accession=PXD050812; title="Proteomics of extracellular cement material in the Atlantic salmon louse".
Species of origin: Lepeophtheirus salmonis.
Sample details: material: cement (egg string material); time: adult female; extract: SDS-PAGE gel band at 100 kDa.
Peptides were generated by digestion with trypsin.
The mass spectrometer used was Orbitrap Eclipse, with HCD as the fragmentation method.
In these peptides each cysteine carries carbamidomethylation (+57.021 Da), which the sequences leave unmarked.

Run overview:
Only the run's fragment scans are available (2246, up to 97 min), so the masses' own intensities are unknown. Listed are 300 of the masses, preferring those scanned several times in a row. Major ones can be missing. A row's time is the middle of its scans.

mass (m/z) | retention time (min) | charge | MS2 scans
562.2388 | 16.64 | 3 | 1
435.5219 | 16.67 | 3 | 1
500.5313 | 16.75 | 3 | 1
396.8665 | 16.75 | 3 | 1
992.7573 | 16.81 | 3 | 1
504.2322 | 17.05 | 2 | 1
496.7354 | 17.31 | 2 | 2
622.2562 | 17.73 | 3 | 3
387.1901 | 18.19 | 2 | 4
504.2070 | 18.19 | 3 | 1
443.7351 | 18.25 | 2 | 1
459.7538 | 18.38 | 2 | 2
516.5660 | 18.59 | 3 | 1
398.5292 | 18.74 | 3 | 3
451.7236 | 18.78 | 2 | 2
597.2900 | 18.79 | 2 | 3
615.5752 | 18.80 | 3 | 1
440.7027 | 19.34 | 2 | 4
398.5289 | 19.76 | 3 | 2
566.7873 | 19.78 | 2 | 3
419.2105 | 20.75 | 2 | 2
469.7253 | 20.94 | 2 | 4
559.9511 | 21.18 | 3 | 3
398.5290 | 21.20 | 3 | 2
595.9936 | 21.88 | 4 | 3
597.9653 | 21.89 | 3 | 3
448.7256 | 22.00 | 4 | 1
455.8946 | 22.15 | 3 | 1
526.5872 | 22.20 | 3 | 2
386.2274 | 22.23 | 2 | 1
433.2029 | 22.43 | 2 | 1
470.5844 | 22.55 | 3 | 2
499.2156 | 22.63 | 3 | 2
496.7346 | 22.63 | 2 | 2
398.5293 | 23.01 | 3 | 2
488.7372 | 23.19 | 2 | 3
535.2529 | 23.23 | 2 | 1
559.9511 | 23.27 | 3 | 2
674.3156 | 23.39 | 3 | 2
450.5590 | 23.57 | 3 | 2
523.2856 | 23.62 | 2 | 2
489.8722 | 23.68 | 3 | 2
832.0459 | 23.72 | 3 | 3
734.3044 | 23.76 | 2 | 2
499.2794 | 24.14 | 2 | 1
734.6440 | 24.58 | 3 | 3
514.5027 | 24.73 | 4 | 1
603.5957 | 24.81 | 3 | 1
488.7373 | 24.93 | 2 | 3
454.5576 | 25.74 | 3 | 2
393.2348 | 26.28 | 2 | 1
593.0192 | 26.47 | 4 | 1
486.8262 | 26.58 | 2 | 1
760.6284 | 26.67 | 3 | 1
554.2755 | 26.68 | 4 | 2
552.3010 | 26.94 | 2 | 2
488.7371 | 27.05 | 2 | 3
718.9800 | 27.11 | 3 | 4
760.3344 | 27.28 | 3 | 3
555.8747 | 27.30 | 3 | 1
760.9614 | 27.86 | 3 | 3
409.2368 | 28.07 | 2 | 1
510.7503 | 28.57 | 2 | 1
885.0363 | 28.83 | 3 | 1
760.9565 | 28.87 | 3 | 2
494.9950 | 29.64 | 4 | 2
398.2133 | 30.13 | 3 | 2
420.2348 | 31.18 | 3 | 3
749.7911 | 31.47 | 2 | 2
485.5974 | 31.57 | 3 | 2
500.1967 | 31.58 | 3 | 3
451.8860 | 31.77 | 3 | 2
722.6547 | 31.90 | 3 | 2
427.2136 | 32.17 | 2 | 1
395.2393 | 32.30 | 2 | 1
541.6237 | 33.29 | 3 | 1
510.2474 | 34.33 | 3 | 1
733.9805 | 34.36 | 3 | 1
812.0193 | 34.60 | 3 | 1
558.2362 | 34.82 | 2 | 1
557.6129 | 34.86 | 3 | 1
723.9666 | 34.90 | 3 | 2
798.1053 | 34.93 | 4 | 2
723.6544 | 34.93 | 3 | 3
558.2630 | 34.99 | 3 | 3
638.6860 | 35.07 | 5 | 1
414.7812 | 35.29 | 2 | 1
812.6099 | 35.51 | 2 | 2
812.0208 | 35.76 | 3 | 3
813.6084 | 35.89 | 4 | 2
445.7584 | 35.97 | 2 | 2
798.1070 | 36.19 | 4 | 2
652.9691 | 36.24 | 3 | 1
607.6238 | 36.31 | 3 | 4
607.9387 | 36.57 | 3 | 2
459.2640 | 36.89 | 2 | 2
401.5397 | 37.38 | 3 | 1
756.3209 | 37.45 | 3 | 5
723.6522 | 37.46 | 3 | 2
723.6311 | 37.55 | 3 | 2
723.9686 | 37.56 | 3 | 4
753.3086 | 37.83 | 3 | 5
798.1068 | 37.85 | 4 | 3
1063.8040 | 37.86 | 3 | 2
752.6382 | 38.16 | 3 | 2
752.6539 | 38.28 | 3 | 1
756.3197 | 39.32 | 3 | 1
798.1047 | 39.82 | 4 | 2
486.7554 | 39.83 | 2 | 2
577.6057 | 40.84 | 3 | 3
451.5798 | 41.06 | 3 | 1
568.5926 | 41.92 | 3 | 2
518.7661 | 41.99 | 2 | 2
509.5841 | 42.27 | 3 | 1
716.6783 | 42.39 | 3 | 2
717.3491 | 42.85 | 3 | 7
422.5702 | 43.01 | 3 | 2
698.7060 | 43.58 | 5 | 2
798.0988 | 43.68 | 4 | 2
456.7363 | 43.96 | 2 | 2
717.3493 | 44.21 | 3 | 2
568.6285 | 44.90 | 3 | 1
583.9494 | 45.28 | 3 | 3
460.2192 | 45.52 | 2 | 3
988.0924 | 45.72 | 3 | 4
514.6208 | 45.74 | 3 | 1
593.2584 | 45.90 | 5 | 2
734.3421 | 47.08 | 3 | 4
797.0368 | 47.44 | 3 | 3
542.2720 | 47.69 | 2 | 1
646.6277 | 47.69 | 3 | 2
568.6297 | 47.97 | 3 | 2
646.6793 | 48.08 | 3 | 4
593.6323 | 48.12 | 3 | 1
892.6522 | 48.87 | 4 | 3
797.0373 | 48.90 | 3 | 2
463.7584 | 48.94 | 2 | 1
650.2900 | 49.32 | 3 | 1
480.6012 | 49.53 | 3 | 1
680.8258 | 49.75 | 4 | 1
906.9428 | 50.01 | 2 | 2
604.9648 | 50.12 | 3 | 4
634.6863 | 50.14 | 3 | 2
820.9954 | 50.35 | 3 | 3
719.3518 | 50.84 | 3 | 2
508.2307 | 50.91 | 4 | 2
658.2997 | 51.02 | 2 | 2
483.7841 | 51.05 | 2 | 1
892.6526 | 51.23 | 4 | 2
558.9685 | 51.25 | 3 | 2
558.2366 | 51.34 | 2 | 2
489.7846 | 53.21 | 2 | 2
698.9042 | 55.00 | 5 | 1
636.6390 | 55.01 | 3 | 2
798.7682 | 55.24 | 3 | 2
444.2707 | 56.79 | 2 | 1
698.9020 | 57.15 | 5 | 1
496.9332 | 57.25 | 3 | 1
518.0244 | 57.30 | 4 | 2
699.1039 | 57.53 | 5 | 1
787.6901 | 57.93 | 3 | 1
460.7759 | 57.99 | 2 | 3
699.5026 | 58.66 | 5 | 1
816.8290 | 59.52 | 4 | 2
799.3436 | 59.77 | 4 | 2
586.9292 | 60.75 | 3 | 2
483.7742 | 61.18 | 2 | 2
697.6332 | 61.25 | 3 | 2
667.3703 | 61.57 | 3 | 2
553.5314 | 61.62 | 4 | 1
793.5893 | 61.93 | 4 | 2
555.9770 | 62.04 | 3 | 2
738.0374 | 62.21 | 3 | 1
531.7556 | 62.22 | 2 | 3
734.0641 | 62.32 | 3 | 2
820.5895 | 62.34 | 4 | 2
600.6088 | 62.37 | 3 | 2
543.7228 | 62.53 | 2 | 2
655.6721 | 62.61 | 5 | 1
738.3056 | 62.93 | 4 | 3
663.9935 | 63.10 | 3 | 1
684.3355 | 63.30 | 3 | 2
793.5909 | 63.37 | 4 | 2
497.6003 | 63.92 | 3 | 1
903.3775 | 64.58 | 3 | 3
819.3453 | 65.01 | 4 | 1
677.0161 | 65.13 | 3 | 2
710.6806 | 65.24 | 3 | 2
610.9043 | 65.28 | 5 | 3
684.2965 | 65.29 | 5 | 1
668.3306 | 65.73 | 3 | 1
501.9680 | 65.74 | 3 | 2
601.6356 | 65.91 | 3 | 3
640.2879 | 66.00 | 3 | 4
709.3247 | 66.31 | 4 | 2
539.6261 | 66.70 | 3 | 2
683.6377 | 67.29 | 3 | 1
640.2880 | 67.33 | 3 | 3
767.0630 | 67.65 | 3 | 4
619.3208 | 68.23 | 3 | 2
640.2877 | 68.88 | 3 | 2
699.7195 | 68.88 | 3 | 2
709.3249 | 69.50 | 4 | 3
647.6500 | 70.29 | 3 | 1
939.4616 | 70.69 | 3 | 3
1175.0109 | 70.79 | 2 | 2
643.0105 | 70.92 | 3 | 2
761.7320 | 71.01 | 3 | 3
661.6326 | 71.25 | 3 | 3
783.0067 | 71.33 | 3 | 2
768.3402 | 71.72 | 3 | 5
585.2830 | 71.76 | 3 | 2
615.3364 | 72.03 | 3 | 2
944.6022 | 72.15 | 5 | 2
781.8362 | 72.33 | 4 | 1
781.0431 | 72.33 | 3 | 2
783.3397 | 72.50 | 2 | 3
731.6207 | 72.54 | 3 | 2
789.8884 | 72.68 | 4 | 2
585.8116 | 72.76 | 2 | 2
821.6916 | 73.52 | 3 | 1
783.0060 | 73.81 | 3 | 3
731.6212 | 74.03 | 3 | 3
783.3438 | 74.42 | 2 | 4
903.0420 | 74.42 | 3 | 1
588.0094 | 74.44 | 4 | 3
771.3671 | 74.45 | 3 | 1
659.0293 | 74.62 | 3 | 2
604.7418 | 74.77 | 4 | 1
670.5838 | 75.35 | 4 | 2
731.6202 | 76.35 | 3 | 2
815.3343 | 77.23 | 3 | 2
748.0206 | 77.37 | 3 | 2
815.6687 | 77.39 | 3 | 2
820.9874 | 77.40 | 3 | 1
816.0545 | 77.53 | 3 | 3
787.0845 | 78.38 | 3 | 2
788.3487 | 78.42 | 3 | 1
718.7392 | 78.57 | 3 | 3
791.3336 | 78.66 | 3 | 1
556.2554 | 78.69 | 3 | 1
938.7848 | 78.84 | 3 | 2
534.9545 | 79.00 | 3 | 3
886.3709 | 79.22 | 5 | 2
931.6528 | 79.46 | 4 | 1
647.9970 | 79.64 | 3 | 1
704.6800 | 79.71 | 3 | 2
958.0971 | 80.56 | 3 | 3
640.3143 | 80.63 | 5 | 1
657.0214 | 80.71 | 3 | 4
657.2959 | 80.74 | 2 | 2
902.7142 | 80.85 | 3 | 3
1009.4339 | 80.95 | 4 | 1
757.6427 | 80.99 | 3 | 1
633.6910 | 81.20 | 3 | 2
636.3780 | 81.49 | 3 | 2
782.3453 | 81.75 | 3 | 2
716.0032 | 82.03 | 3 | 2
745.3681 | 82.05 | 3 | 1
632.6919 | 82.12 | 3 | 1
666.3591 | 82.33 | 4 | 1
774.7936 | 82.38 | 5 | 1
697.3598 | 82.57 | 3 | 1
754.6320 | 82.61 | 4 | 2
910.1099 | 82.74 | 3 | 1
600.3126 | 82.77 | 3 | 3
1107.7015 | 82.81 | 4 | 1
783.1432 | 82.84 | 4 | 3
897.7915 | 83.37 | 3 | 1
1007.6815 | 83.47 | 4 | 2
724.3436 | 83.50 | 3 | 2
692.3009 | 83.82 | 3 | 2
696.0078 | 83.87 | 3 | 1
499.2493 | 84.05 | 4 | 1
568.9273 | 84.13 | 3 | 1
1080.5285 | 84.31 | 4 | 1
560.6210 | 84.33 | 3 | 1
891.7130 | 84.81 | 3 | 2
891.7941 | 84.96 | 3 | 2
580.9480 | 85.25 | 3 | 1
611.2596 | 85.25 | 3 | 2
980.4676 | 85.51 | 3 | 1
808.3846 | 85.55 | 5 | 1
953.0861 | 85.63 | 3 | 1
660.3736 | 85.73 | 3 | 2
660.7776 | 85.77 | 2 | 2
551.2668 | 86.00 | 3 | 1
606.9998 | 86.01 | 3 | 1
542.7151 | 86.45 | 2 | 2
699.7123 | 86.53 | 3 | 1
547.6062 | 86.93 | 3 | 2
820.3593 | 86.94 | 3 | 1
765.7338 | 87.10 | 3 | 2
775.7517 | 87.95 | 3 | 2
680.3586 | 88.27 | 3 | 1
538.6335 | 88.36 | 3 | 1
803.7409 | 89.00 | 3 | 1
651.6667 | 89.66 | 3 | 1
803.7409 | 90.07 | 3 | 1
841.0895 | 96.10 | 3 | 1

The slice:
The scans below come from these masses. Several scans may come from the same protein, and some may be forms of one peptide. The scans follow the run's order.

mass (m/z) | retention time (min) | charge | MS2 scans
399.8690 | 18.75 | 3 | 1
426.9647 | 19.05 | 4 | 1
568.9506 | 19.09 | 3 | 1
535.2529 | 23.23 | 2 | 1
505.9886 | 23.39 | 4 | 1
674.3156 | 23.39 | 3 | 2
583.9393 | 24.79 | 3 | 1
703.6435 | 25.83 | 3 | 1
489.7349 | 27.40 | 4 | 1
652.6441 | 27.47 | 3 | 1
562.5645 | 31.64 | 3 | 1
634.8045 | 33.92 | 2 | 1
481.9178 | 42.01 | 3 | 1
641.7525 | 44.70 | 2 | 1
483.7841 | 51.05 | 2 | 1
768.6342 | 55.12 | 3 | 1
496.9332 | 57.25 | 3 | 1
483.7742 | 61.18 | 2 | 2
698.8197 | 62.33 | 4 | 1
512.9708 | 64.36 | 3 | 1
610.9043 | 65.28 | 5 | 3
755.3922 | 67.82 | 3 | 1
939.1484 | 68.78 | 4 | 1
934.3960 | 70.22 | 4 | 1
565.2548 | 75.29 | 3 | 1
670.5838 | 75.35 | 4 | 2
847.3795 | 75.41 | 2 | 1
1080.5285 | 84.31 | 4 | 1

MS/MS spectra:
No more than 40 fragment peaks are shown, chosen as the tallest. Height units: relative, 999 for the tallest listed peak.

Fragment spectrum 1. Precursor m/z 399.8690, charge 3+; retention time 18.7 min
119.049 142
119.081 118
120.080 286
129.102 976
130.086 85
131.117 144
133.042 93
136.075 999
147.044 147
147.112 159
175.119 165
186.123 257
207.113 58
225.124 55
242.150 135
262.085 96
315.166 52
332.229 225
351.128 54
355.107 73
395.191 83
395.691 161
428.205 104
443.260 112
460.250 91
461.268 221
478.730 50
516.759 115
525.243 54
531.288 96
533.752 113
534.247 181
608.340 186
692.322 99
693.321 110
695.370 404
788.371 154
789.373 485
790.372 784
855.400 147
Marked peaks: 129.102 (y1-H2O), 695.370 (y6), 120.080 (Imm-F), 332.229 (y3), 461.268 (y4), 608.340 (y5), 534.247 (y9-NH3^2), 147.112 (y1), 855.400 (y7), 242.150 (b2), 533.752 (y9-H2O^2), 443.260 (y4-H2O), 428.205 (y7^2), 133.042 (Imm-C(cam)), 130.086 (y1-NH3), 225.124 (b2-NH3), 315.166 (internal EGK), 478.730 (y8^2)
Candidate: LQTCSFEGKK, probability 0.99

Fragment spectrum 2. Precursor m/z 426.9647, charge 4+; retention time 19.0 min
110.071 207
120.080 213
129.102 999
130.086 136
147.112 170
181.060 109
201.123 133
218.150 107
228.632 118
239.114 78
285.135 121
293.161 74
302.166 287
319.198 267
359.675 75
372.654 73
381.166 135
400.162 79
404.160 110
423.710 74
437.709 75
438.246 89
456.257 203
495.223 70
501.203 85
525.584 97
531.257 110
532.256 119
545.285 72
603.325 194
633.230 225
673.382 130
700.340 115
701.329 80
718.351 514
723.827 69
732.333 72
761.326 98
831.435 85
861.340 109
Marked peaks: 129.102 (y1-H2O), 718.351 (y6), 302.166 (y5^2), 319.198 (y3), 120.080 (Imm-F), 110.071 (Imm-H), 456.257 (y4), 603.325 (y5), 147.112 (y1), 130.086 (y1-NH3), 201.123 (y2-NH3), 285.135 (internal FH), 532.256 (internal KCDK), 228.632 (y4^2), 700.340 (y6-H2O), 531.257 (y13^3), 404.160 (internal KCD), 218.150 (y2), 438.246 (y4-H2O), 831.435 (y7), 701.329 (y6-NH3), 400.162 (internal DFH), 239.114 (internal HT), 437.709 (b7^2), 293.161 (y5-H2O^2), 732.333 (y12^2), 723.827 (y12-NH3^2)
Candidate: IKCDKNDIDFHTAK, probability 0.99

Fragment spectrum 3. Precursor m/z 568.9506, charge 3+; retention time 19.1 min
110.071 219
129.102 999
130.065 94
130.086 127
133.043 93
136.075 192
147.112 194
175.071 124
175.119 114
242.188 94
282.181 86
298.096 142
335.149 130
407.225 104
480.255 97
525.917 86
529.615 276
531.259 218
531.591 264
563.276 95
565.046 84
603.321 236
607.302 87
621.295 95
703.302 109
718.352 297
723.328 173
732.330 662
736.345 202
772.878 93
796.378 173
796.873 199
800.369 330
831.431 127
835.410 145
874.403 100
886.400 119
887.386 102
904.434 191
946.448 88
The same neutral mass as scan 2, in a different charge state and at about the same time. The peaks in common include that scan's y1, y5, y6, y7 and y12^2.
Marked peaks: 129.102 (y1-H2O), 732.330 (y12^2), 718.352 (y6), 603.321 (y5), 110.071 (Imm-H), 796.873 (y13^2 M+1), 147.112 (y1), 723.328 (y12-H2O^2), 796.378 (y13^2), 130.086 (y1-NH3), 831.431 (y7), 874.403 (b7), 563.276 (precursor-NH3^3), 242.188 (b2), 133.043 (Imm-C(cam)), 946.448 (y8)
Candidate: IKCDKNDIDFHTAK, probability 0.99

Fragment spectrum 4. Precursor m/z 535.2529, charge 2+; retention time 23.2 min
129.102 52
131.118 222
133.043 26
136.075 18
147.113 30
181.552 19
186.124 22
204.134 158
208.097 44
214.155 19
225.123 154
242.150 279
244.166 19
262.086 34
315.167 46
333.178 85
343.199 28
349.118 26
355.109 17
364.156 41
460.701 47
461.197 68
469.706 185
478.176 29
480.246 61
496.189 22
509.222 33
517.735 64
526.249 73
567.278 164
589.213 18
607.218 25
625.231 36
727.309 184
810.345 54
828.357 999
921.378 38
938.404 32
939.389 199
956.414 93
Relative to scan 1, this peptide measures about 128.09 Da lighter. Shared peaks include that scan's b2 and y1. Shifted by that mass: that scan's y3 to 204.134 (y2 here), y4 to 333.178 (y3 here), y5 to 480.246 (y4 here), y6 to 567.278 (y5 here), y7 to 727.309 (y6 here).
Marked peaks: 828.357 (y7), 242.150 (b2), 939.389 (y8-NH3), 469.706 (y8-H2O^2), 727.309 (y6), 567.278 (y5), 204.134 (y2), 225.123 (b2-NH3), 956.414 (y8), 333.178 (y3), 526.249 (precursor-H2O^2), 480.246 (y4), 810.345 (y7-H2O), 129.102 (y1-H2O), 315.167 (y3-H2O), 364.156 (y6^2), 262.086 (internal TC), 938.404 (y8-H2O), 147.113 (y1), 343.199 (b3), 133.043 (Imm-C(cam)), 349.118 (internal TCS), 496.189 (internal TCSF), 186.124 (y2-H2O), 214.155 (a2)
Candidate: LQTCSFEGK, probability 0.99

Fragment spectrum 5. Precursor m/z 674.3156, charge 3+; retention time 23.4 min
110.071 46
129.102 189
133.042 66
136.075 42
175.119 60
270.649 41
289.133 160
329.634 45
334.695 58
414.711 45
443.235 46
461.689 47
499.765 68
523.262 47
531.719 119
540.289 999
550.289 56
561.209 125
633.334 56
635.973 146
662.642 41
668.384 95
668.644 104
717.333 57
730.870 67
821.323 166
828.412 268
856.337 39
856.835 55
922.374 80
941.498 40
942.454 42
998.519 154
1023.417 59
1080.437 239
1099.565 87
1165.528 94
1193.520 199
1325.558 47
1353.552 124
Marked peaks: 540.289 (y5), 828.412 (y7), 1080.437 (b9), 1193.520 (b10), 821.323 (b6), 289.133 (internal CK), 998.519 (y9), 635.973 (y16^3), 561.209 (b4), 1353.552 (b11), 531.719 (b9-H2O^2), 668.644 (precursor-NH3^3), 668.384 (y6), 1165.528 (a10), 1099.565 (y10), 922.374 (b7), 499.765 (y9^2), 730.870 (y13^2), 133.042 (Imm-C(cam)), 175.119 (y1), 1023.417 (b8), 334.695 (y6^2), 550.289 (y10^2), 461.689 (b7^2), 1325.558 (a11), 523.262 (y5-NH3), 443.235 (y4), 414.711 (y7^2), 329.634 (b5^2), 136.075 (Imm-Y), 270.649 (y5^2), 941.498 (y8)
Candidate: DRCEPYTTGLCKPGPNR, probability 0.99

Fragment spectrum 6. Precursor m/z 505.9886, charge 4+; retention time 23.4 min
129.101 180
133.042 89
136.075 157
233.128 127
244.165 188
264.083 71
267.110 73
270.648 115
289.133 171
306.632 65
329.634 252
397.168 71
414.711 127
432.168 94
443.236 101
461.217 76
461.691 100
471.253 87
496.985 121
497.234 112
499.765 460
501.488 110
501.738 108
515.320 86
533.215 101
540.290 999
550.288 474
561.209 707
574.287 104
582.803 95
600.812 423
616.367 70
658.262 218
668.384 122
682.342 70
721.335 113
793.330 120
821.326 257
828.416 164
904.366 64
The same neutral mass as scan 5, at another charge and at about the same time. Recurring here: scan 5's y4, y5, y5^2, y6, y7, y7^2, y9^2 and y10^2.
Marked peaks: 540.290 (y5), 561.209 (b4), 550.288 (y10^2), 499.765 (y9^2), 600.812 (y11^2), 821.326 (b6), 329.634 (b5^2), 658.262 (b5), 289.133 (internal CK), 828.416 (y7), 136.075 (Imm-Y), 414.711 (y7^2), 668.384 (y6), 793.330 (a6), 270.648 (y5^2), 501.488 (precursor-H2O^4), 501.738 (precursor-NH3^4), 443.236 (y4), 533.215 (a4), 461.691 (b7^2), 432.168 (b3), 133.042 (Imm-C(cam)), 471.253 (y8^2), 682.342 (y12^2), 904.366 (b7-H2O)
Candidate: DRCEPYTTGLCKPGPNR, probability 0.99

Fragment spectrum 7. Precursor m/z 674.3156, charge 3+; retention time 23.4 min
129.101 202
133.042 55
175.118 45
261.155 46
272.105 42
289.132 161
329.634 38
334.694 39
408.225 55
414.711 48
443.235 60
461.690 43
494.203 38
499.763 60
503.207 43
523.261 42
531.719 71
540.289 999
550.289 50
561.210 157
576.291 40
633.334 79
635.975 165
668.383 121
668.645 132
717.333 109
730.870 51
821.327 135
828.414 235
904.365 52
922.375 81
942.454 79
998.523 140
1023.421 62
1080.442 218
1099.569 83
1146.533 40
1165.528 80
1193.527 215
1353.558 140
The same precursor as scan 5 and at about the same time. Recurring here: scan 5's y7, y7^2, y9, y9^2, y10, y10^2, y13^2 and y16^3.
Marked peaks: 540.289 (y5), 828.414 (y7), 1080.442 (b9), 1193.527 (b10), 635.975 (y16^3), 289.132 (internal CK), 561.210 (b4), 1353.558 (b11), 998.523 (y9), 821.327 (b6), 668.645 (precursor-NH3^3), 668.383 (y6), 1099.569 (y10), 922.375 (b7), 1165.528 (a10), 531.719 (b9-H2O^2), 1023.421 (b8), 443.235 (y4), 499.763 (y9^2), 133.042 (Imm-C(cam)), 904.365 (b7-H2O), 730.870 (y13^2), 550.289 (y10^2), 414.711 (y7^2), 175.118 (y1), 461.690 (b7^2), 503.207 (b8-H2O^2), 272.105 (b4-H2O^2), 523.261 (y5-NH3), 334.694 (y6^2), 329.634 (b5^2)
Candidate: DRCEPYTTGLCKPGPNR, probability 0.99

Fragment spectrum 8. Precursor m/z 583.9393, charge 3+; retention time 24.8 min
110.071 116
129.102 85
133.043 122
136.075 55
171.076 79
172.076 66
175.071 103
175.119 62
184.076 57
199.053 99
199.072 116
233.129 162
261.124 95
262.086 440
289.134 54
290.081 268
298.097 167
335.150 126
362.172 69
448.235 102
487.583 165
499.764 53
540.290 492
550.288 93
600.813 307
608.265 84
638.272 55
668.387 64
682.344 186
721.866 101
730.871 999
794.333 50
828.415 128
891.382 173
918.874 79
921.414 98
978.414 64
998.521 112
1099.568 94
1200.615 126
Relative to scan 5, this peptide measures about 271.13 Da lighter. Recurring here: that scan's y5, y6, y7, y9, y9^2, y10, y10^2 and y13^2. Moved by the same mass: scan 5's b4 to 290.081 (b2 here).
Marked peaks: 730.871 (y13^2), 540.290 (y5), 262.086 (a2), 600.813 (y11^2), 290.081 (b2), 682.344 (y12^2), 487.583 (y13^3), 233.129 (internal PY-CO), 828.415 (y7), 1200.615 (y11), 133.043 (a1), 998.521 (y9), 721.866 (y13-H2O^2), 261.124 (internal PY), 1099.568 (y10), 550.288 (y10^2), 362.172 (internal PYT), 668.387 (y6), 175.119 (y1), 136.075 (Imm-Y), 289.134 (internal CK), 499.764 (y9^2)
Candidate: CEPYTTGLCKPGPNR, probability 0.99

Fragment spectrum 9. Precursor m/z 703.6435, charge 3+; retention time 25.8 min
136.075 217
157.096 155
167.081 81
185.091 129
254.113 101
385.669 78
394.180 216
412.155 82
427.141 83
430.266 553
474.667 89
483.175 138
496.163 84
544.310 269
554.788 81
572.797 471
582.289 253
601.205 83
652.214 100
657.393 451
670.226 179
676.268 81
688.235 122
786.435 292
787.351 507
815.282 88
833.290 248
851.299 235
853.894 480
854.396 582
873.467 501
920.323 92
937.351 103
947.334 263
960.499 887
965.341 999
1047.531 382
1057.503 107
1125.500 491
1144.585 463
Marked peaks: 965.341 (b8), 960.499 (y9), 430.266 (y4), 873.467 (y8), 572.797 (y11^2), 1144.585 (y11), 657.393 (y6), 1047.531 (y10), 786.435 (y7), 544.310 (y5), 947.334 (b8-H2O), 833.290 (b7-H2O), 851.299 (b7), 136.075 (Imm-Y), 670.226 (b6-H2O), 157.096 (internal PS-CO), 483.175 (b8^2), 185.091 (internal PS), 688.235 (b6), 937.351 (a8), 496.163 (b4-H2O), 427.141 (b3), 601.205 (b5), 167.081 (internal PS-H2O)
Candidate: ECHSSSYNPSSSELNPSVK, probability 0.99

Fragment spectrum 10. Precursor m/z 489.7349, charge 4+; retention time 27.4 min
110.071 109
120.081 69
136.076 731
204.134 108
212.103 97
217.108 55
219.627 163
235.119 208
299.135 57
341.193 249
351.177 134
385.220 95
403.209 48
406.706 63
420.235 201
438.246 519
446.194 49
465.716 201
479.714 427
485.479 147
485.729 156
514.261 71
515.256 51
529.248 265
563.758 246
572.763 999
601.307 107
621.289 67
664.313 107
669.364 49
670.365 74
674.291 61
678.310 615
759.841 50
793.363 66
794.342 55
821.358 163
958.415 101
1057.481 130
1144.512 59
Marked peaks: 572.763 (b9^2), 136.076 (Imm-Y), 678.310 (b11^2), 438.246 (y4), 479.714 (b7^2), 529.248 (b8^2), 341.193 (y3), 563.758 (b9-H2O^2), 235.119 (internal PH), 420.235 (y4-H2O), 219.627 (y4^2), 821.358 (b6), 485.729 (precursor-NH3^4 M+1), 485.479 (precursor-NH3^4), 1057.481 (b8), 110.071 (Imm-H), 204.134 (y2), 601.307 (y5), 958.415 (b7), 212.103 (internal PN), 385.220 (b3), 514.261 (b4), 120.081 (Imm-F), 621.289 (b10^2), 793.363 (a6), 406.706 (y7^2), 674.291 (b5), 1144.512 (b9), 299.135 (internal SPN), 759.841 (b12^2)
Candidate: RLDECFHVSPNYPHGK, probability 0.99

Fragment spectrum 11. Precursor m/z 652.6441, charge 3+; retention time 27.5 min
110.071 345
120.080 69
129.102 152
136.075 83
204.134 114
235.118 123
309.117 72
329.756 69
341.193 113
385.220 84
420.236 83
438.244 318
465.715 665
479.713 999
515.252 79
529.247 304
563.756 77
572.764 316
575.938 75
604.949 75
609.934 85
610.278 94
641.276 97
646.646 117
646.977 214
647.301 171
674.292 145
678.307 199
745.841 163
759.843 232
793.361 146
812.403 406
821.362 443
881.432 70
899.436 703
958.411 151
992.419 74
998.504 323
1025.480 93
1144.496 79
Same neutral mass as scan 10, in a different charge state and at about the same time. Shared peaks include that scan's b7^2, b8^2, b9^2, b11^2, b12^2, y2, y3 and y4.
Marked peaks: 479.713 (b7^2), 899.436 (y8), 821.362 (b6), 812.403 (y7), 110.071 (Imm-H), 998.504 (y9), 438.244 (y4), 572.764 (b9^2), 529.247 (b8^2), 759.843 (b12^2), 646.977 (precursor-H2O^3 M+1), 678.307 (b11^2), 129.102 (y1-H2O), 958.411 (b7), 793.361 (a6), 674.292 (b5), 235.118 (internal PH), 646.646 (precursor-H2O^3), 204.134 (y2), 341.193 (y3), 385.220 (b3), 136.075 (Imm-Y), 420.236 (y4-H2O), 563.756 (b9-H2O^2), 881.432 (y8-H2O), 120.080 (Imm-F)
Candidate: RLDECFHVSPNYPHGK, probability 0.99

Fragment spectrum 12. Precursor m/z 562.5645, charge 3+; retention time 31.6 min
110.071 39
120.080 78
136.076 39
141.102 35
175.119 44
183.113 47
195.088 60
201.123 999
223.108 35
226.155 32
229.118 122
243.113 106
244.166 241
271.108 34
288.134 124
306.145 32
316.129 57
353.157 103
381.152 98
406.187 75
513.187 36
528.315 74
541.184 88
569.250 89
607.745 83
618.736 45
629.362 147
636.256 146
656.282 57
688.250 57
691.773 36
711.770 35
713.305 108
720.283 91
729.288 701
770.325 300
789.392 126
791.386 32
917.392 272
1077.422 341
Marked peaks: 201.123 (a2), 729.288 (y13^2), 1077.422 (y9), 770.325 (y7), 917.392 (y8), 636.256 (y11^2), 229.118 (b2), 713.305 (y6), 381.152 (internal GEGH), 720.283 (y13-H2O^2), 569.250 (y4), 607.745 (y10^2), 120.080 (Imm-F), 406.187 (y3), 195.088 (internal GH), 656.282 (y5), 175.119 (y1), 136.076 (Imm-Y), 110.071 (Imm-H), 691.773 (y12-H2O^2), 711.770 (b13-H2O^2)
Candidate: DLGEGHCFGGSYCAR, probability 0.99

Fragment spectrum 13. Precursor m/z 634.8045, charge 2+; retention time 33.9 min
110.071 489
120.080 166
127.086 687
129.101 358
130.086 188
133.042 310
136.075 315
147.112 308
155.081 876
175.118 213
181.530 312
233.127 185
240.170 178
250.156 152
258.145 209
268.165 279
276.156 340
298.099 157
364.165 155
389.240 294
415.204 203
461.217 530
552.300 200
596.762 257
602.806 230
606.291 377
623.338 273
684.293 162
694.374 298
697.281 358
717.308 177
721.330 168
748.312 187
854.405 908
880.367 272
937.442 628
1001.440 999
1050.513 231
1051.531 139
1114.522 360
Marked peaks: 1001.440 (y8), 854.405 (y7), 155.081 (b2), 127.086 (a2), 937.442 (y8-CH4SO), 606.291 (y10^2), 1114.522 (y9), 129.101 (y1-H2O), 276.156 (y2), 136.075 (Imm-Y), 133.042 (Imm-C(cam)), 147.112 (y1), 694.374 (y6), 389.240 (y3), 268.165 (b3), 623.338 (y5), 880.367 (b8), 602.806 (precursor-CH4SO^2), 258.145 (y2-H2O), 415.204 (b4), 552.300 (y4), 130.086 (y1-NH3), 240.170 (a3), 717.308 (b7), 250.156 (b3-H2O)
Candidate: GPIM(+15.99)CAAYIEK, probability 0.99

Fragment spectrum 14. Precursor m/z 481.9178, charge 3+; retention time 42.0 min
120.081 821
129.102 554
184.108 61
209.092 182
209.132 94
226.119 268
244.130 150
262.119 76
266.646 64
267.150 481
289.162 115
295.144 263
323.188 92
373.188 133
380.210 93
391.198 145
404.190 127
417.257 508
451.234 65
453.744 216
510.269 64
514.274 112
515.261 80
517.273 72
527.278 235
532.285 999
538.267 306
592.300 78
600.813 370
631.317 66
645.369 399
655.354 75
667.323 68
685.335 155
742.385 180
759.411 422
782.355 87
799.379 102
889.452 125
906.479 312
Marked peaks: 532.285 (y4), 120.081 (Imm-F), 129.102 (y1-H2O), 417.257 (y3), 267.150 (internal FF-CO), 759.411 (y6), 645.369 (y5), 600.813 (y9^2), 906.479 (y7), 538.267 (b4), 226.119 (b2-H2O), 295.144 (internal FF), 527.278 (y8^2), 453.744 (y7^2), 742.385 (y6-NH3), 685.335 (b5), 244.130 (b2), 391.198 (b3), 373.188 (b3-H2O), 889.452 (y7-NH3), 514.274 (y4-H2O), 799.379 (b6), 209.132 (y3^2), 380.210 (y6^2), 323.188 (y5^2), 782.355 (b6-NH3), 515.261 (y4-NH3), 592.300 (y9-NH3^2), 262.119 (internal FN), 667.323 (b5-H2O), 266.646 (y4^2), 510.269 (a4)
Candidate: DKFFFNIDNRK, probability 0.99

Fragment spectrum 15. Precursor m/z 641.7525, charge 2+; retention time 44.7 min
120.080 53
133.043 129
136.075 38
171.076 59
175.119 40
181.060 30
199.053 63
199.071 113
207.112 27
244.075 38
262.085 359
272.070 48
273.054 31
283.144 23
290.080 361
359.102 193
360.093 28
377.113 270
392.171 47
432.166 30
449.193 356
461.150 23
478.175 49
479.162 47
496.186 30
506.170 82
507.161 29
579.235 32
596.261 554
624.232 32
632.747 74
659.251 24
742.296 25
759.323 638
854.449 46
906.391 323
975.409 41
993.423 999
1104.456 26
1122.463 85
Marked peaks: 993.423 (y8), 759.323 (y6), 596.261 (y5), 290.080 (b2), 262.085 (a2), 449.193 (y4), 906.391 (y7), 377.113 (b3), 359.102 (b3-H2O), 133.043 (a1), 1122.463 (y9), 506.170 (b4-H2O), 632.747 (precursor-H2O^2), 120.080 (Imm-F), 272.070 (b2-H2O), 392.171 (y3), 975.409 (y8-H2O), 175.119 (y1), 136.075 (Imm-Y), 579.235 (y5-NH3), 432.166 (y4-NH3), 1104.456 (y9-H2O), 742.296 (y6-NH3)
Candidate: CESFYFGGCR, probability 0.99

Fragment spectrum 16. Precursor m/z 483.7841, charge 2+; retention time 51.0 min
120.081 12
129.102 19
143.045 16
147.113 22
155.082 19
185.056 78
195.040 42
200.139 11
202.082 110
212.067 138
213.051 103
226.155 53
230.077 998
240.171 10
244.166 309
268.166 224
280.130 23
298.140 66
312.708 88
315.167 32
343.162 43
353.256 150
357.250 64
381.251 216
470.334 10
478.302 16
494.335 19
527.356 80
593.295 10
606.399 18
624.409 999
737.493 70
Marked peaks: 624.409 (y6), 230.077 (b2), 244.166 (y2), 268.166 (internal IPG), 381.251 (internal IPGL), 212.067 (b2-H2O), 202.082 (a2), 213.051 (b2-NH3), 312.708 (y6^2), 527.356 (y5), 737.493 (y7), 357.250 (y3), 226.155 (y2-H2O), 343.162 (b3), 315.167 (a3), 147.113 (y1), 155.082 (internal PG), 129.102 (y1-H2O), 478.302 (internal PGLLP), 593.295 (b6-NH3), 470.334 (y4)
Candidate: DNIPGLLPK, probability 0.99

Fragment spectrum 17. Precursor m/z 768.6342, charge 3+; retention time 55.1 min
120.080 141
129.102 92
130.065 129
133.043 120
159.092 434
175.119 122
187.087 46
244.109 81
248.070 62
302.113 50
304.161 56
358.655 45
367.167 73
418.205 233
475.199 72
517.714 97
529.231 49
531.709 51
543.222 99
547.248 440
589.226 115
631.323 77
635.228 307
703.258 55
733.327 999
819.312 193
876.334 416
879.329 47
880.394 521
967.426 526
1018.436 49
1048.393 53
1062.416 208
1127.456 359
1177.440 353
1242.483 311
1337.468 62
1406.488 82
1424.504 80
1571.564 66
Marked peaks: 733.327 (y5), 967.426 (y7), 880.394 (y6), 547.248 (y4), 159.092 (Imm-W), 876.334 (b8), 1127.456 (y8), 1177.440 (b10), 1242.483 (y9), 635.228 (b5), 418.205 (y3), 1062.416 (b9), 819.312 (b7), 120.080 (Imm-F), 175.119 (y1), 133.043 (Imm-C(cam)), 589.226 (b10^2), 543.222 (internal PSGWD), 1406.488 (b12-H2O), 244.109 (internal GW), 1424.504 (b12), 367.167 (y5^2), 475.199 (b4), 1571.564 (b13), 248.070 (internal CS), 1337.468 (b11), 304.161 (y2), 531.709 (b9^2), 302.113 (internal WD), 529.231 (y4-H2O), 879.329 (b14^2), 358.655 (y5-NH3^2)
Candidate: KGECCPSGWDCSFWENER, probability 0.99

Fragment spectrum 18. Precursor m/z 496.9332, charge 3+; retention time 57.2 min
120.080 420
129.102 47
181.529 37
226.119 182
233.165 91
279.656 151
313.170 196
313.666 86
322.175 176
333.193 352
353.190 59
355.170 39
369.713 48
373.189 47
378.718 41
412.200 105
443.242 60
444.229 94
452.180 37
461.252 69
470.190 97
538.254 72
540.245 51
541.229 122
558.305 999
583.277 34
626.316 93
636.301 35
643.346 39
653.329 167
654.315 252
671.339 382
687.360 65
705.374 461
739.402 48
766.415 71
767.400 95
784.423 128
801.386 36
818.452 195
Marked peaks: 558.305 (y4), 705.374 (y5), 120.080 (Imm-F), 671.339 (b6), 333.193 (y2), 654.315 (b6-NH3), 818.452 (y6), 226.119 (internal PQ), 653.329 (b6-H2O), 279.656 (y4^2), 784.423 (b7), 541.229 (b5-NH3), 412.200 (internal PQW), 470.190 (b4-NH3), 767.400 (b7-NH3), 444.229 (y3-NH3), 766.415 (b7-H2O), 461.252 (y3), 443.242 (y3-H2O), 353.190 (y5^2), 540.245 (b5-H2O), 129.102 (y1-H2O), 373.189 (internal FPQ), 643.346 (a6)
Candidate: QDKDAIIFPQWK, probability 0.90

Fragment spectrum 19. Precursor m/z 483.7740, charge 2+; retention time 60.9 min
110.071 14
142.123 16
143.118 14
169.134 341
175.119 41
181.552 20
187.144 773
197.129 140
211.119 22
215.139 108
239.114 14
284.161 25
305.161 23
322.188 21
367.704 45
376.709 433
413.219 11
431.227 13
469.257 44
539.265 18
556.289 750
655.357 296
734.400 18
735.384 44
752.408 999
Marked peaks: 752.408 (y6), 187.144 (a2), 556.289 (y4), 376.709 (y6^2), 655.357 (y5), 197.129 (b2-H2O), 215.139 (b2), 367.704 (y6-H2O^2), 735.384 (y6-NH3), 469.257 (y3), 175.119 (y1), 284.161 (internal PVS), 305.161 (y2-NH3), 322.188 (y2), 734.400 (y6-H2O), 539.265 (y4-NH3), 431.227 (internal PVSF)
Candidate: TIPVSFFR, probability 0.99

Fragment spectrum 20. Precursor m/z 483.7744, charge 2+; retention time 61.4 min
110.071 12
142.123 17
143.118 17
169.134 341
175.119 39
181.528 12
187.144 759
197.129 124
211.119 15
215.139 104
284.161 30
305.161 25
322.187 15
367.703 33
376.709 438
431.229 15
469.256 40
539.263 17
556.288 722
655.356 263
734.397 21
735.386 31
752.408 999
The same precursor as scan 19. Shared peaks include that scan's b2, y1, y2, y3, y4, y5, y6 and y6^2.
Marked peaks: 752.408 (y6), 187.144 (a2), 556.288 (y4), 376.709 (y6^2), 655.356 (y5), 197.129 (b2-H2O), 215.139 (b2), 469.256 (y3), 175.119 (y1), 367.703 (y6-H2O^2), 735.386 (y6-NH3), 284.161 (internal PVS), 305.161 (y2-NH3), 734.397 (y6-H2O), 539.263 (y4-NH3), 431.229 (internal PVSF), 322.187 (y2)
Candidate: TIPVSFFR, probability 0.99

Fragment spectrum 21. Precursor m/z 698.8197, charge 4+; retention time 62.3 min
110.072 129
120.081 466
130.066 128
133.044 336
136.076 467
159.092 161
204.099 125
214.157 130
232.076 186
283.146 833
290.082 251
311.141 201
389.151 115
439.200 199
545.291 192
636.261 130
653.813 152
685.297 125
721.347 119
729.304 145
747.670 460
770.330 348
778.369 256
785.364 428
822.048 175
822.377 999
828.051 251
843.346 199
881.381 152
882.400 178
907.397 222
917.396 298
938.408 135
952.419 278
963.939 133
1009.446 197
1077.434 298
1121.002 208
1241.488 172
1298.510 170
Compared with scan 12, this peptide measures about 1106.58 Da heavier. Shared peaks include scan 12's y7, y8, y9 and y11^2.
Marked peaks: 283.146 (a2), 136.076 (Imm-Y), 120.081 (Imm-F), 747.670 (y20^3), 785.364 (y21^3), 770.330 (y7), 133.044 (Imm-C(cam)), 917.396 (y8), 1077.434 (y9), 828.051 (y22^3), 907.397 (y16^2), 1121.002 (y20^2), 311.141 (b2), 843.346 (y15^2), 439.200 (b3), 545.291 (b9-H2O^2), 232.076 (internal CA), 882.400 (y23^3), 963.939 (y17^2), 636.261 (y11^2), 110.072 (Imm-H)
Candidate: FYQIGEQIKDLGEGHCFGGSYCAR, probability 0.90

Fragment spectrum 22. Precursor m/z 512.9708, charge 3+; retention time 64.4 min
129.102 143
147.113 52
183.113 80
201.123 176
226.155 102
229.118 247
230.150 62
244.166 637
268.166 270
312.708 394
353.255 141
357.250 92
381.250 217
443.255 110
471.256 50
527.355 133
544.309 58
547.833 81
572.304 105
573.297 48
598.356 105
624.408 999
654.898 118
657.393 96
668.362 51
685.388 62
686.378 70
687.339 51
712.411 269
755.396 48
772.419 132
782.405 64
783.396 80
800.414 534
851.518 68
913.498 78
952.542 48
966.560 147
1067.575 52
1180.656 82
Against scan 16, this peptide measures about 570.34 Da heavier. The peaks in common include that scan's y1, y2, y3, y5, y6 and y6^2. Moved by the same mass: that scan's b2 to 800.414 (b7 here), b3 to 913.498 (b8 here).
Marked peaks: 624.408 (y6), 244.166 (y2), 800.414 (b7), 312.708 (y6^2), 268.166 (internal IPG), 712.411 (y13^2), 229.118 (b2), 381.250 (internal IPGL), 201.123 (a2), 966.560 (y9), 129.102 (y1-H2O), 527.355 (y5), 772.419 (a7), 654.898 (y12^2), 598.356 (y11^2), 226.155 (y2-H2O), 357.250 (y3), 1180.656 (b11), 547.833 (y10^2), 783.396 (b7-NH3), 913.498 (b8), 686.378 (b6), 782.405 (b7-H2O), 230.150 (internal TK), 147.113 (y1), 1067.575 (b10), 668.362 (b6-H2O), 471.256 (internal KDNI)
Candidate: IDLTKDNIPGLLPK, probability 0.99

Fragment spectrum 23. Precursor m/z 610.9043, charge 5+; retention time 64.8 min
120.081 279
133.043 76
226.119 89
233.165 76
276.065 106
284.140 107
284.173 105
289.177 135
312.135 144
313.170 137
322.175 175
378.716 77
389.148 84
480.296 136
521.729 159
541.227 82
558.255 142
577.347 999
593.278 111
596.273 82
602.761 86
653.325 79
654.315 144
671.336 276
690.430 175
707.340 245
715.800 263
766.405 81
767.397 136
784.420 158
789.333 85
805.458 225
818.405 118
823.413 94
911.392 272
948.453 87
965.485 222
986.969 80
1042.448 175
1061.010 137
Marked peaks: 577.347 (y5), 120.081 (Imm-F), 671.336 (b6), 707.340 (y17^3), 805.458 (y7), 965.485 (y8), 690.430 (y6), 784.420 (b7), 654.315 (b6-NH3), 558.255 (b5), 480.296 (y4), 767.397 (b7-NH3), 289.177 (y5^2), 276.065 (internal CD), 284.173 (y2), 226.119 (internal PQ), 948.453 (y8-NH3), 389.148 (internal DIC), 541.227 (b5-NH3), 766.405 (b7-H2O), 986.969 (b16^2), 653.325 (b6-H2O), 133.043 (Imm-C(cam))
Candidate: QDKDAIIFPQWKEEEDICDLPPVHK, probability 0.90

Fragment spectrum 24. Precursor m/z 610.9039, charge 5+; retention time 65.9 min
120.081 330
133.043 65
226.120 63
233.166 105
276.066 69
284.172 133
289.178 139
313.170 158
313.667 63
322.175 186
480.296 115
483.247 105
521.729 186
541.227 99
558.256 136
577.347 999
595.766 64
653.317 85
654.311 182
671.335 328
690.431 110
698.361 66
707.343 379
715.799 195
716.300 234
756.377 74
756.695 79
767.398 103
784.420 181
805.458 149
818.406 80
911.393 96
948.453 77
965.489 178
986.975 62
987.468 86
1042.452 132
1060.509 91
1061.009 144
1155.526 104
Same precursor as scan 23. The peaks in common include that scan's y2, y4, y5, y5^2, y6, y7, y8 and y17^3.
Marked peaks: 577.347 (y5), 707.343 (y17^3), 120.081 (Imm-F), 671.335 (b6), 654.311 (b6-NH3), 784.420 (b7), 965.489 (y8), 805.458 (y7), 1061.009 (y17^2 M+1), 289.178 (y5^2), 558.256 (b5), 284.172 (y2), 480.296 (y4), 690.431 (y6), 483.247 (y8^2), 767.398 (b7-NH3), 541.227 (b5-NH3), 1060.509 (y17^2), 987.468 (b16^2 M+1), 276.066 (internal CD), 133.043 (Imm-C(cam)), 226.120 (internal PQ), 986.975 (b16^2)
Candidate: QDKDAIIFPQWKEEEDICDLPPVHK, probability 0.90

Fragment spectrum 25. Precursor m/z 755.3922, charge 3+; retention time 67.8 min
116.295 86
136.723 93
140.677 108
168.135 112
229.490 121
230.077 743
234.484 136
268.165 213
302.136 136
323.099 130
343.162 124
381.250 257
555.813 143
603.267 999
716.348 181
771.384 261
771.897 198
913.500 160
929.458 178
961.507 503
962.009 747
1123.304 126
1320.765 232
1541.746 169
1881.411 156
Against scan 16, the neutral mass is about 1297.60 Da heavier. The peaks in common include scan 16's b2 and b3. Shifted by that mass, divided by the ion's charge: that scan's y6^2 to 961.507 (y17^2 here).
Marked peaks: 603.267 (y5), 962.009 (y17^2 M+1), 230.077 (b2), 961.507 (y17^2), 771.384 (y13^2), 381.250 (internal IPGL), 268.165 (internal IPG), 716.348 (y6), 929.458 (y8), 302.136 (y5^2), 343.162 (b3)
Candidate: DNIPGLLPKCNLNVIPGNCR, probability 0.90

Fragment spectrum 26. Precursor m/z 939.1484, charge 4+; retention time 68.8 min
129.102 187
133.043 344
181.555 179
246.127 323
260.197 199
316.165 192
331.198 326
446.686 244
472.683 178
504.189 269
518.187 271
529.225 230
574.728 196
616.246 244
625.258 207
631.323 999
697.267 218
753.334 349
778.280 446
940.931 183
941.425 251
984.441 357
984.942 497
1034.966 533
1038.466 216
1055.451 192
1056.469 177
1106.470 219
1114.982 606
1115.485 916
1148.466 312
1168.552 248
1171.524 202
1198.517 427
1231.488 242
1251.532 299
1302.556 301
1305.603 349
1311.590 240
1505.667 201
Marked peaks: 1115.485 (y18^2 M+1), 1114.982 (y18^2), 1034.966 (y17^2), 984.942 (y16^2 M+1), 778.280 (b6), 984.441 (y16^2), 1305.603 (y10), 133.043 (Imm-C(cam)), 1251.532 (y20^2), 518.187 (b8^2), 941.425 (y15^2 M+1), 1168.552 (y9), 616.246 (b10-H2O^2), 1231.488 (b10-H2O), 1106.470 (y18-NH3^2), 625.258 (b10^2), 1171.524 (y19^2), 260.197 (y2), 574.728 (b9^2), 129.102 (y1-H2O), 940.931 (y15^2)
Candidate: M(+15.99)YSEHNPCLTCLCTSNFNEAHLEEFCTEIK isolated at M+3, probability 0.85

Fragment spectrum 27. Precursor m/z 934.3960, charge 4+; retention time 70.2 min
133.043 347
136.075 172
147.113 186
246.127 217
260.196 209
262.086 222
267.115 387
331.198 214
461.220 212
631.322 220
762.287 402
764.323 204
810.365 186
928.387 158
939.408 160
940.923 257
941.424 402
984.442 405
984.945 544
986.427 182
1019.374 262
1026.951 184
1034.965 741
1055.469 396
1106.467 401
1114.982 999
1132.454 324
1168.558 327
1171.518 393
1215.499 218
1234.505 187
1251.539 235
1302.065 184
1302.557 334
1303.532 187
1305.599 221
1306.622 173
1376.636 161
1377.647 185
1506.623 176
Marked peaks: 1114.982 (y18^2), 1034.965 (y17^2), 984.945 (y16^2 M+1), 984.442 (y16^2), 762.287 (b6), 941.424 (y15^2 M+1), 1106.467 (y18-NH3^2), 1055.469 (y8), 1171.518 (y19^2), 267.115 (a2), 133.043 (Imm-C(cam)), 1302.557 (y21^2 M+1), 1168.558 (y9), 1132.454 (b9), 1019.374 (b8), 940.923 (y15^2), 1251.539 (y20^2), 262.086 (internal TC), 1305.599 (y10), 1215.499 (b20^2), 260.196 (y2), 147.113 (y1), 810.365 (y13^2), 1377.647 (y11 M+1), 1302.065 (y21^2), 1506.623 (b12), 136.075 (Imm-Y), 1376.636 (y11)
Candidate: MYSEHNPCLTCLCTSNFNEAHLEEFCTEIK, probability 0.99

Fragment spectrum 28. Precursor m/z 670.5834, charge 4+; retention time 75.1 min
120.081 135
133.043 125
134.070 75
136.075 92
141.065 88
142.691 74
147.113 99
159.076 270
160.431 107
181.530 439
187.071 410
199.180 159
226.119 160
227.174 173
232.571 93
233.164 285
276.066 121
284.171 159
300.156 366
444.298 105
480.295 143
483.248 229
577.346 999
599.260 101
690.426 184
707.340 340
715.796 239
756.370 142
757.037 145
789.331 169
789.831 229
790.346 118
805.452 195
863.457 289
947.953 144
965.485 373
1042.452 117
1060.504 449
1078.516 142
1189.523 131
Against scan 24, this peptide measures about 371.18 Da lighter. Shared peaks include scan 24's y4, y5, y6, y7, y8, y8^2, y17^2 and y17^3. Shifted by that mass: scan 24's b5 to 187.071 (b2 here), b6 to 300.156 (b3 here).
Marked peaks: 577.346 (y5), 1060.504 (y17^2), 187.071 (b2), 965.485 (y8), 300.156 (b3), 707.340 (y17^3), 159.076 (a2), 483.248 (y8^2), 805.452 (y7), 690.426 (y6), 227.174 (internal II), 226.119 (internal PQ), 284.171 (y2), 199.180 (internal II-CO), 947.953 (y15^2), 480.295 (y4), 756.370 (y18^3), 120.081 (Imm-F), 133.043 (Imm-C(cam)), 276.066 (internal CD), 147.113 (y1)
Candidate: DAIIFPQWKEEEDICDLPPVHK, probability 0.99

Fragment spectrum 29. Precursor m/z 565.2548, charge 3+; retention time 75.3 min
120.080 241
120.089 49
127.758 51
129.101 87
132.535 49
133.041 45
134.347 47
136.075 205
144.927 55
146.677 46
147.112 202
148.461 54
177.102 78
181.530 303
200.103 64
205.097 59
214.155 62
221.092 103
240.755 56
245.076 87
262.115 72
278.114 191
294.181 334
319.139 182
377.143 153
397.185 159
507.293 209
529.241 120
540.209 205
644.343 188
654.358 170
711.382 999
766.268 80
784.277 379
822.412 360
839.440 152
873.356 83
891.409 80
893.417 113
Marked peaks: 711.382 (y6), 784.277 (b7), 822.412 (y7-NH3), 294.181 (y2), 120.080 (Imm-F), 507.293 (y4), 136.075 (Imm-Y), 540.209 (b5), 147.112 (y1), 278.114 (b3), 319.139 (internal GFN), 654.358 (y5), 377.143 (internal GGFD), 839.440 (y7), 221.092 (b2), 129.101 (y1-H2O), 245.076 (internal DE), 766.268 (b7-H2O), 177.102 (internal GF-CO), 200.103 (internal AQ), 205.097 (internal GF)
Candidate: YGGFDEDAQGFNVFK, probability 0.99

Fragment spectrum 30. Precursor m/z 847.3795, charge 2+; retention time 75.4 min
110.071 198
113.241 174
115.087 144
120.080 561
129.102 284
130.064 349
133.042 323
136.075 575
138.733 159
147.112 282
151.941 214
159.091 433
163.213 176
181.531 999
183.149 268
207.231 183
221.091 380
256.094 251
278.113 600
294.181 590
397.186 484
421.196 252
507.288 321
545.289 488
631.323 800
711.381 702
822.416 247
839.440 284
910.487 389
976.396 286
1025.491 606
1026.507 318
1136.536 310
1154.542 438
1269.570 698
The same neutral mass as scan 29, in a different charge state and at about the same time. The peaks in common include that scan's b2, b3, y1, y2, y4, y6 and y7.
Marked peaks: 711.381 (y6), 1269.570 (y11), 1025.491 (y9), 278.113 (b3), 294.181 (y2), 136.075 (Imm-Y), 120.080 (Imm-F), 1154.542 (y10), 910.487 (y8), 221.091 (b2), 507.288 (y4), 1136.536 (y10-H2O), 129.102 (y1-H2O), 839.440 (y7), 147.112 (y1), 822.416 (y7-NH3)
Candidate: YGGFDEDAQGFNVFK, probability 0.99

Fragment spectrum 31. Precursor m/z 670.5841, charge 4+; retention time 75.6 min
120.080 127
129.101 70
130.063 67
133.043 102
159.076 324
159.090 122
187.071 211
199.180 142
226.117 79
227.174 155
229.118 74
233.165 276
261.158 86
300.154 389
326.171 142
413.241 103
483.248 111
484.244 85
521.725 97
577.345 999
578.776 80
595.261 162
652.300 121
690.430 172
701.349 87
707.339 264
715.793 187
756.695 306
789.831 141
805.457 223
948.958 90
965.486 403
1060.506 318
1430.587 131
Same precursor as scan 28. Shared peaks include scan 28's b3, y5, y6, y7, y8, y8^2, y17^2 and y17^3.
Marked peaks: 577.345 (y5), 965.486 (y8), 300.154 (b3), 159.076 (a2), 1060.506 (y17^2), 233.165 (internal IF-CO), 707.339 (y17^3), 805.457 (y7), 187.071 (b2), 690.430 (y6), 227.174 (internal II), 326.171 (internal DLP), 199.180 (internal II-CO), 120.080 (Imm-F), 159.090 (Imm-W), 483.248 (y8^2), 413.241 (b4), 133.043 (Imm-C(cam)), 261.158 (internal IF), 226.117 (internal PQ), 229.118 (internal DI), 129.101 (y1-H2O)
Candidate: DAIIFPQWKEEEDICDLPPVHK, probability 0.90

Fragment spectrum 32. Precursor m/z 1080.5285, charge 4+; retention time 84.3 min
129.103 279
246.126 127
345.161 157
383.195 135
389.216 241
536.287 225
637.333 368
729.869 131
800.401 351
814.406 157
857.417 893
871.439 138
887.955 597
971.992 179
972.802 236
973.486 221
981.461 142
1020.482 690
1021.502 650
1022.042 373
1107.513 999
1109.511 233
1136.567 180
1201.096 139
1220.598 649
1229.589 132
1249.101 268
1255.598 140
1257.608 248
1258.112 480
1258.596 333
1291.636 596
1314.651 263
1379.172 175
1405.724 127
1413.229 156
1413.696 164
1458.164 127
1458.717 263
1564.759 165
Marked peaks: 1107.513 (y10), 857.417 (y8), 1020.482 (y9), 1220.598 (y11), 887.955 (b15^2), 1291.636 (y12), 1258.112 (b23^2 M+1), 637.333 (y6), 800.401 (y7), 129.103 (y1-H2O), 1249.101 (b23-NH3^2), 1257.608 (b23^2), 389.216 (y4), 536.287 (y5), 971.992 (b17^2), 1564.759 (y14), 345.161 (internal CLA), 383.195 (internal PAVD)
Candidate: STKPPQFIRPDFCSLPAVDNEGGIQCLALSYGYTFNGAK, probability 0.90

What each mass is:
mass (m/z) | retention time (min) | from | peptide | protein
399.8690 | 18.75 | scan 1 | LQTCSFEGKK | BPTI/Kunitz inhibitor domain-containing protein (A0A0K2V3B3)
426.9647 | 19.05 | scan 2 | IKCDKNDIDFHTAK | BPTI/Kunitz inhibitor domain-containing protein (A0A0K2V3B3)
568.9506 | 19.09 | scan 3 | IKCDKNDIDFHTAK | BPTI/Kunitz inhibitor domain-containing protein (A0A0K2V3B3)
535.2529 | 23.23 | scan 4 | LQTCSFEGK | BPTI/Kunitz inhibitor domain-containing protein (A0A0K2V3B3)
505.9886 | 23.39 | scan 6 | DRCEPYTTGLCKPGPNR | BPTI/Kunitz inhibitor domain-containing protein (A0A0K2V3B3)
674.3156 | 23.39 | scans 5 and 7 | DRCEPYTTGLCKPGPNR | BPTI/Kunitz inhibitor domain-containing protein (A0A0K2V3B3)
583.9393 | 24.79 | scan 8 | CEPYTTGLCKPGPNR | BPTI/Kunitz inhibitor domain-containing protein (A0A0K2V3B3)
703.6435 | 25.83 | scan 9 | ECHSSSYNPSSSELNPSVK | BPTI/Kunitz inhibitor domain-containing protein (A0A0K2V3B3)
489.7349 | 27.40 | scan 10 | RLDECFHVSPNYPHGK | BPTI/Kunitz inhibitor domain-containing protein (A0A0K2V3B3)
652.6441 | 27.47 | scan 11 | RLDECFHVSPNYPHGK | BPTI/Kunitz inhibitor domain-containing protein (A0A0K2V3B3)
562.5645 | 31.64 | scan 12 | DLGEGHCFGGSYCAR | BPTI/Kunitz inhibitor domain-containing protein (A0A0K2V3B3)
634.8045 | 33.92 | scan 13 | GPIM(+15.99)CAAYIEK | BPTI/Kunitz inhibitor domain-containing protein (A0A0K2V3B3)
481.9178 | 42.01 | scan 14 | DKFFFNIDNRK | BPTI/Kunitz inhibitor domain-containing protein (A0A0K2V3B3)
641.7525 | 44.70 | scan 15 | CESFYFGGCR | BPTI/Kunitz inhibitor domain-containing protein (A0A0K2V3B3)
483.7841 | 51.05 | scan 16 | DNIPGLLPK | BPTI/Kunitz inhibitor domain-containing protein (A0A0K2V3B3)
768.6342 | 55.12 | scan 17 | KGECCPSGWDCSFWENER | BPTI/Kunitz inhibitor domain-containing protein (A0A0K2V3B3)
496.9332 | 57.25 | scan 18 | QDKDAIIFPQWK | BPTI/Kunitz inhibitor domain-containing protein (A0A0K2V3B3)
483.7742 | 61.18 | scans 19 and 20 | TIPVSFFR | BPTI/Kunitz inhibitor domain-containing protein (A0A0K2V3B3)
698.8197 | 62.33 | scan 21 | FYQIGEQIKDLGEGHCFGGSYCAR | BPTI/Kunitz inhibitor domain-containing protein (A0A0K2V3B3)
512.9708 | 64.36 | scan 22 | IDLTKDNIPGLLPK | BPTI/Kunitz inhibitor domain-containing protein (A0A0K2V3B3)
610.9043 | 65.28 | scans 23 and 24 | QDKDAIIFPQWKEEEDICDLPPVHK | BPTI/Kunitz inhibitor domain-containing protein (A0A0K2V3B3)
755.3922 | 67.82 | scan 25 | DNIPGLLPKCNLNVIPGNCR | BPTI/Kunitz inhibitor domain-containing protein (A0A0K2V3B3)
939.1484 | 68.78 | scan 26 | M(+15.99)YSEHNPCLTCLCTSNFNEAHLEEFCTEIK isolated at M+3 | BPTI/Kunitz inhibitor domain-containing protein (A0A0K2V3B3)
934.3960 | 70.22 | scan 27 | MYSEHNPCLTCLCTSNFNEAHLEEFCTEIK | BPTI/Kunitz inhibitor domain-containing protein (A0A0K2V3B3)
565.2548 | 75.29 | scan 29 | YGGFDEDAQGFNVFK | BPTI/Kunitz inhibitor domain-containing protein (A0A0K2V3B3)
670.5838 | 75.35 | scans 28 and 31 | DAIIFPQWKEEEDICDLPPVHK | BPTI/Kunitz inhibitor domain-containing protein (A0A0K2V3B3)
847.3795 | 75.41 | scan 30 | YGGFDEDAQGFNVFK | BPTI/Kunitz inhibitor domain-containing protein (A0A0K2V3B3)
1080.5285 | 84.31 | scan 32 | STKPPQFIRPDFCSLPAVDNEGGIQCLALSYGYTFNGAK | BPTI/Kunitz inhibitor domain-containing protein (A0A0K2V3B3)

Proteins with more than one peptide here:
- Scans 1, 2, 3, 4, 5, 6, 7, 8, 9, 10, 11, 12, 13, 14, 15, 16, 17, 18, 19, 20, 21, 22, 23, 24, 25, 26, 27, 28, 29, 30, 31 and 32: 23 peptides of BPTI/Kunitz inhibitor domain-containing protein (A0A0K2V3B3). These scans cover residues 57-66, 81-99, 168-175, 188-223, 265-303, 409-422, 430-447, 450-489, 539-548, 555-584, 728-738, 744-758, 818-834 and 852-876 of its 1353 residues.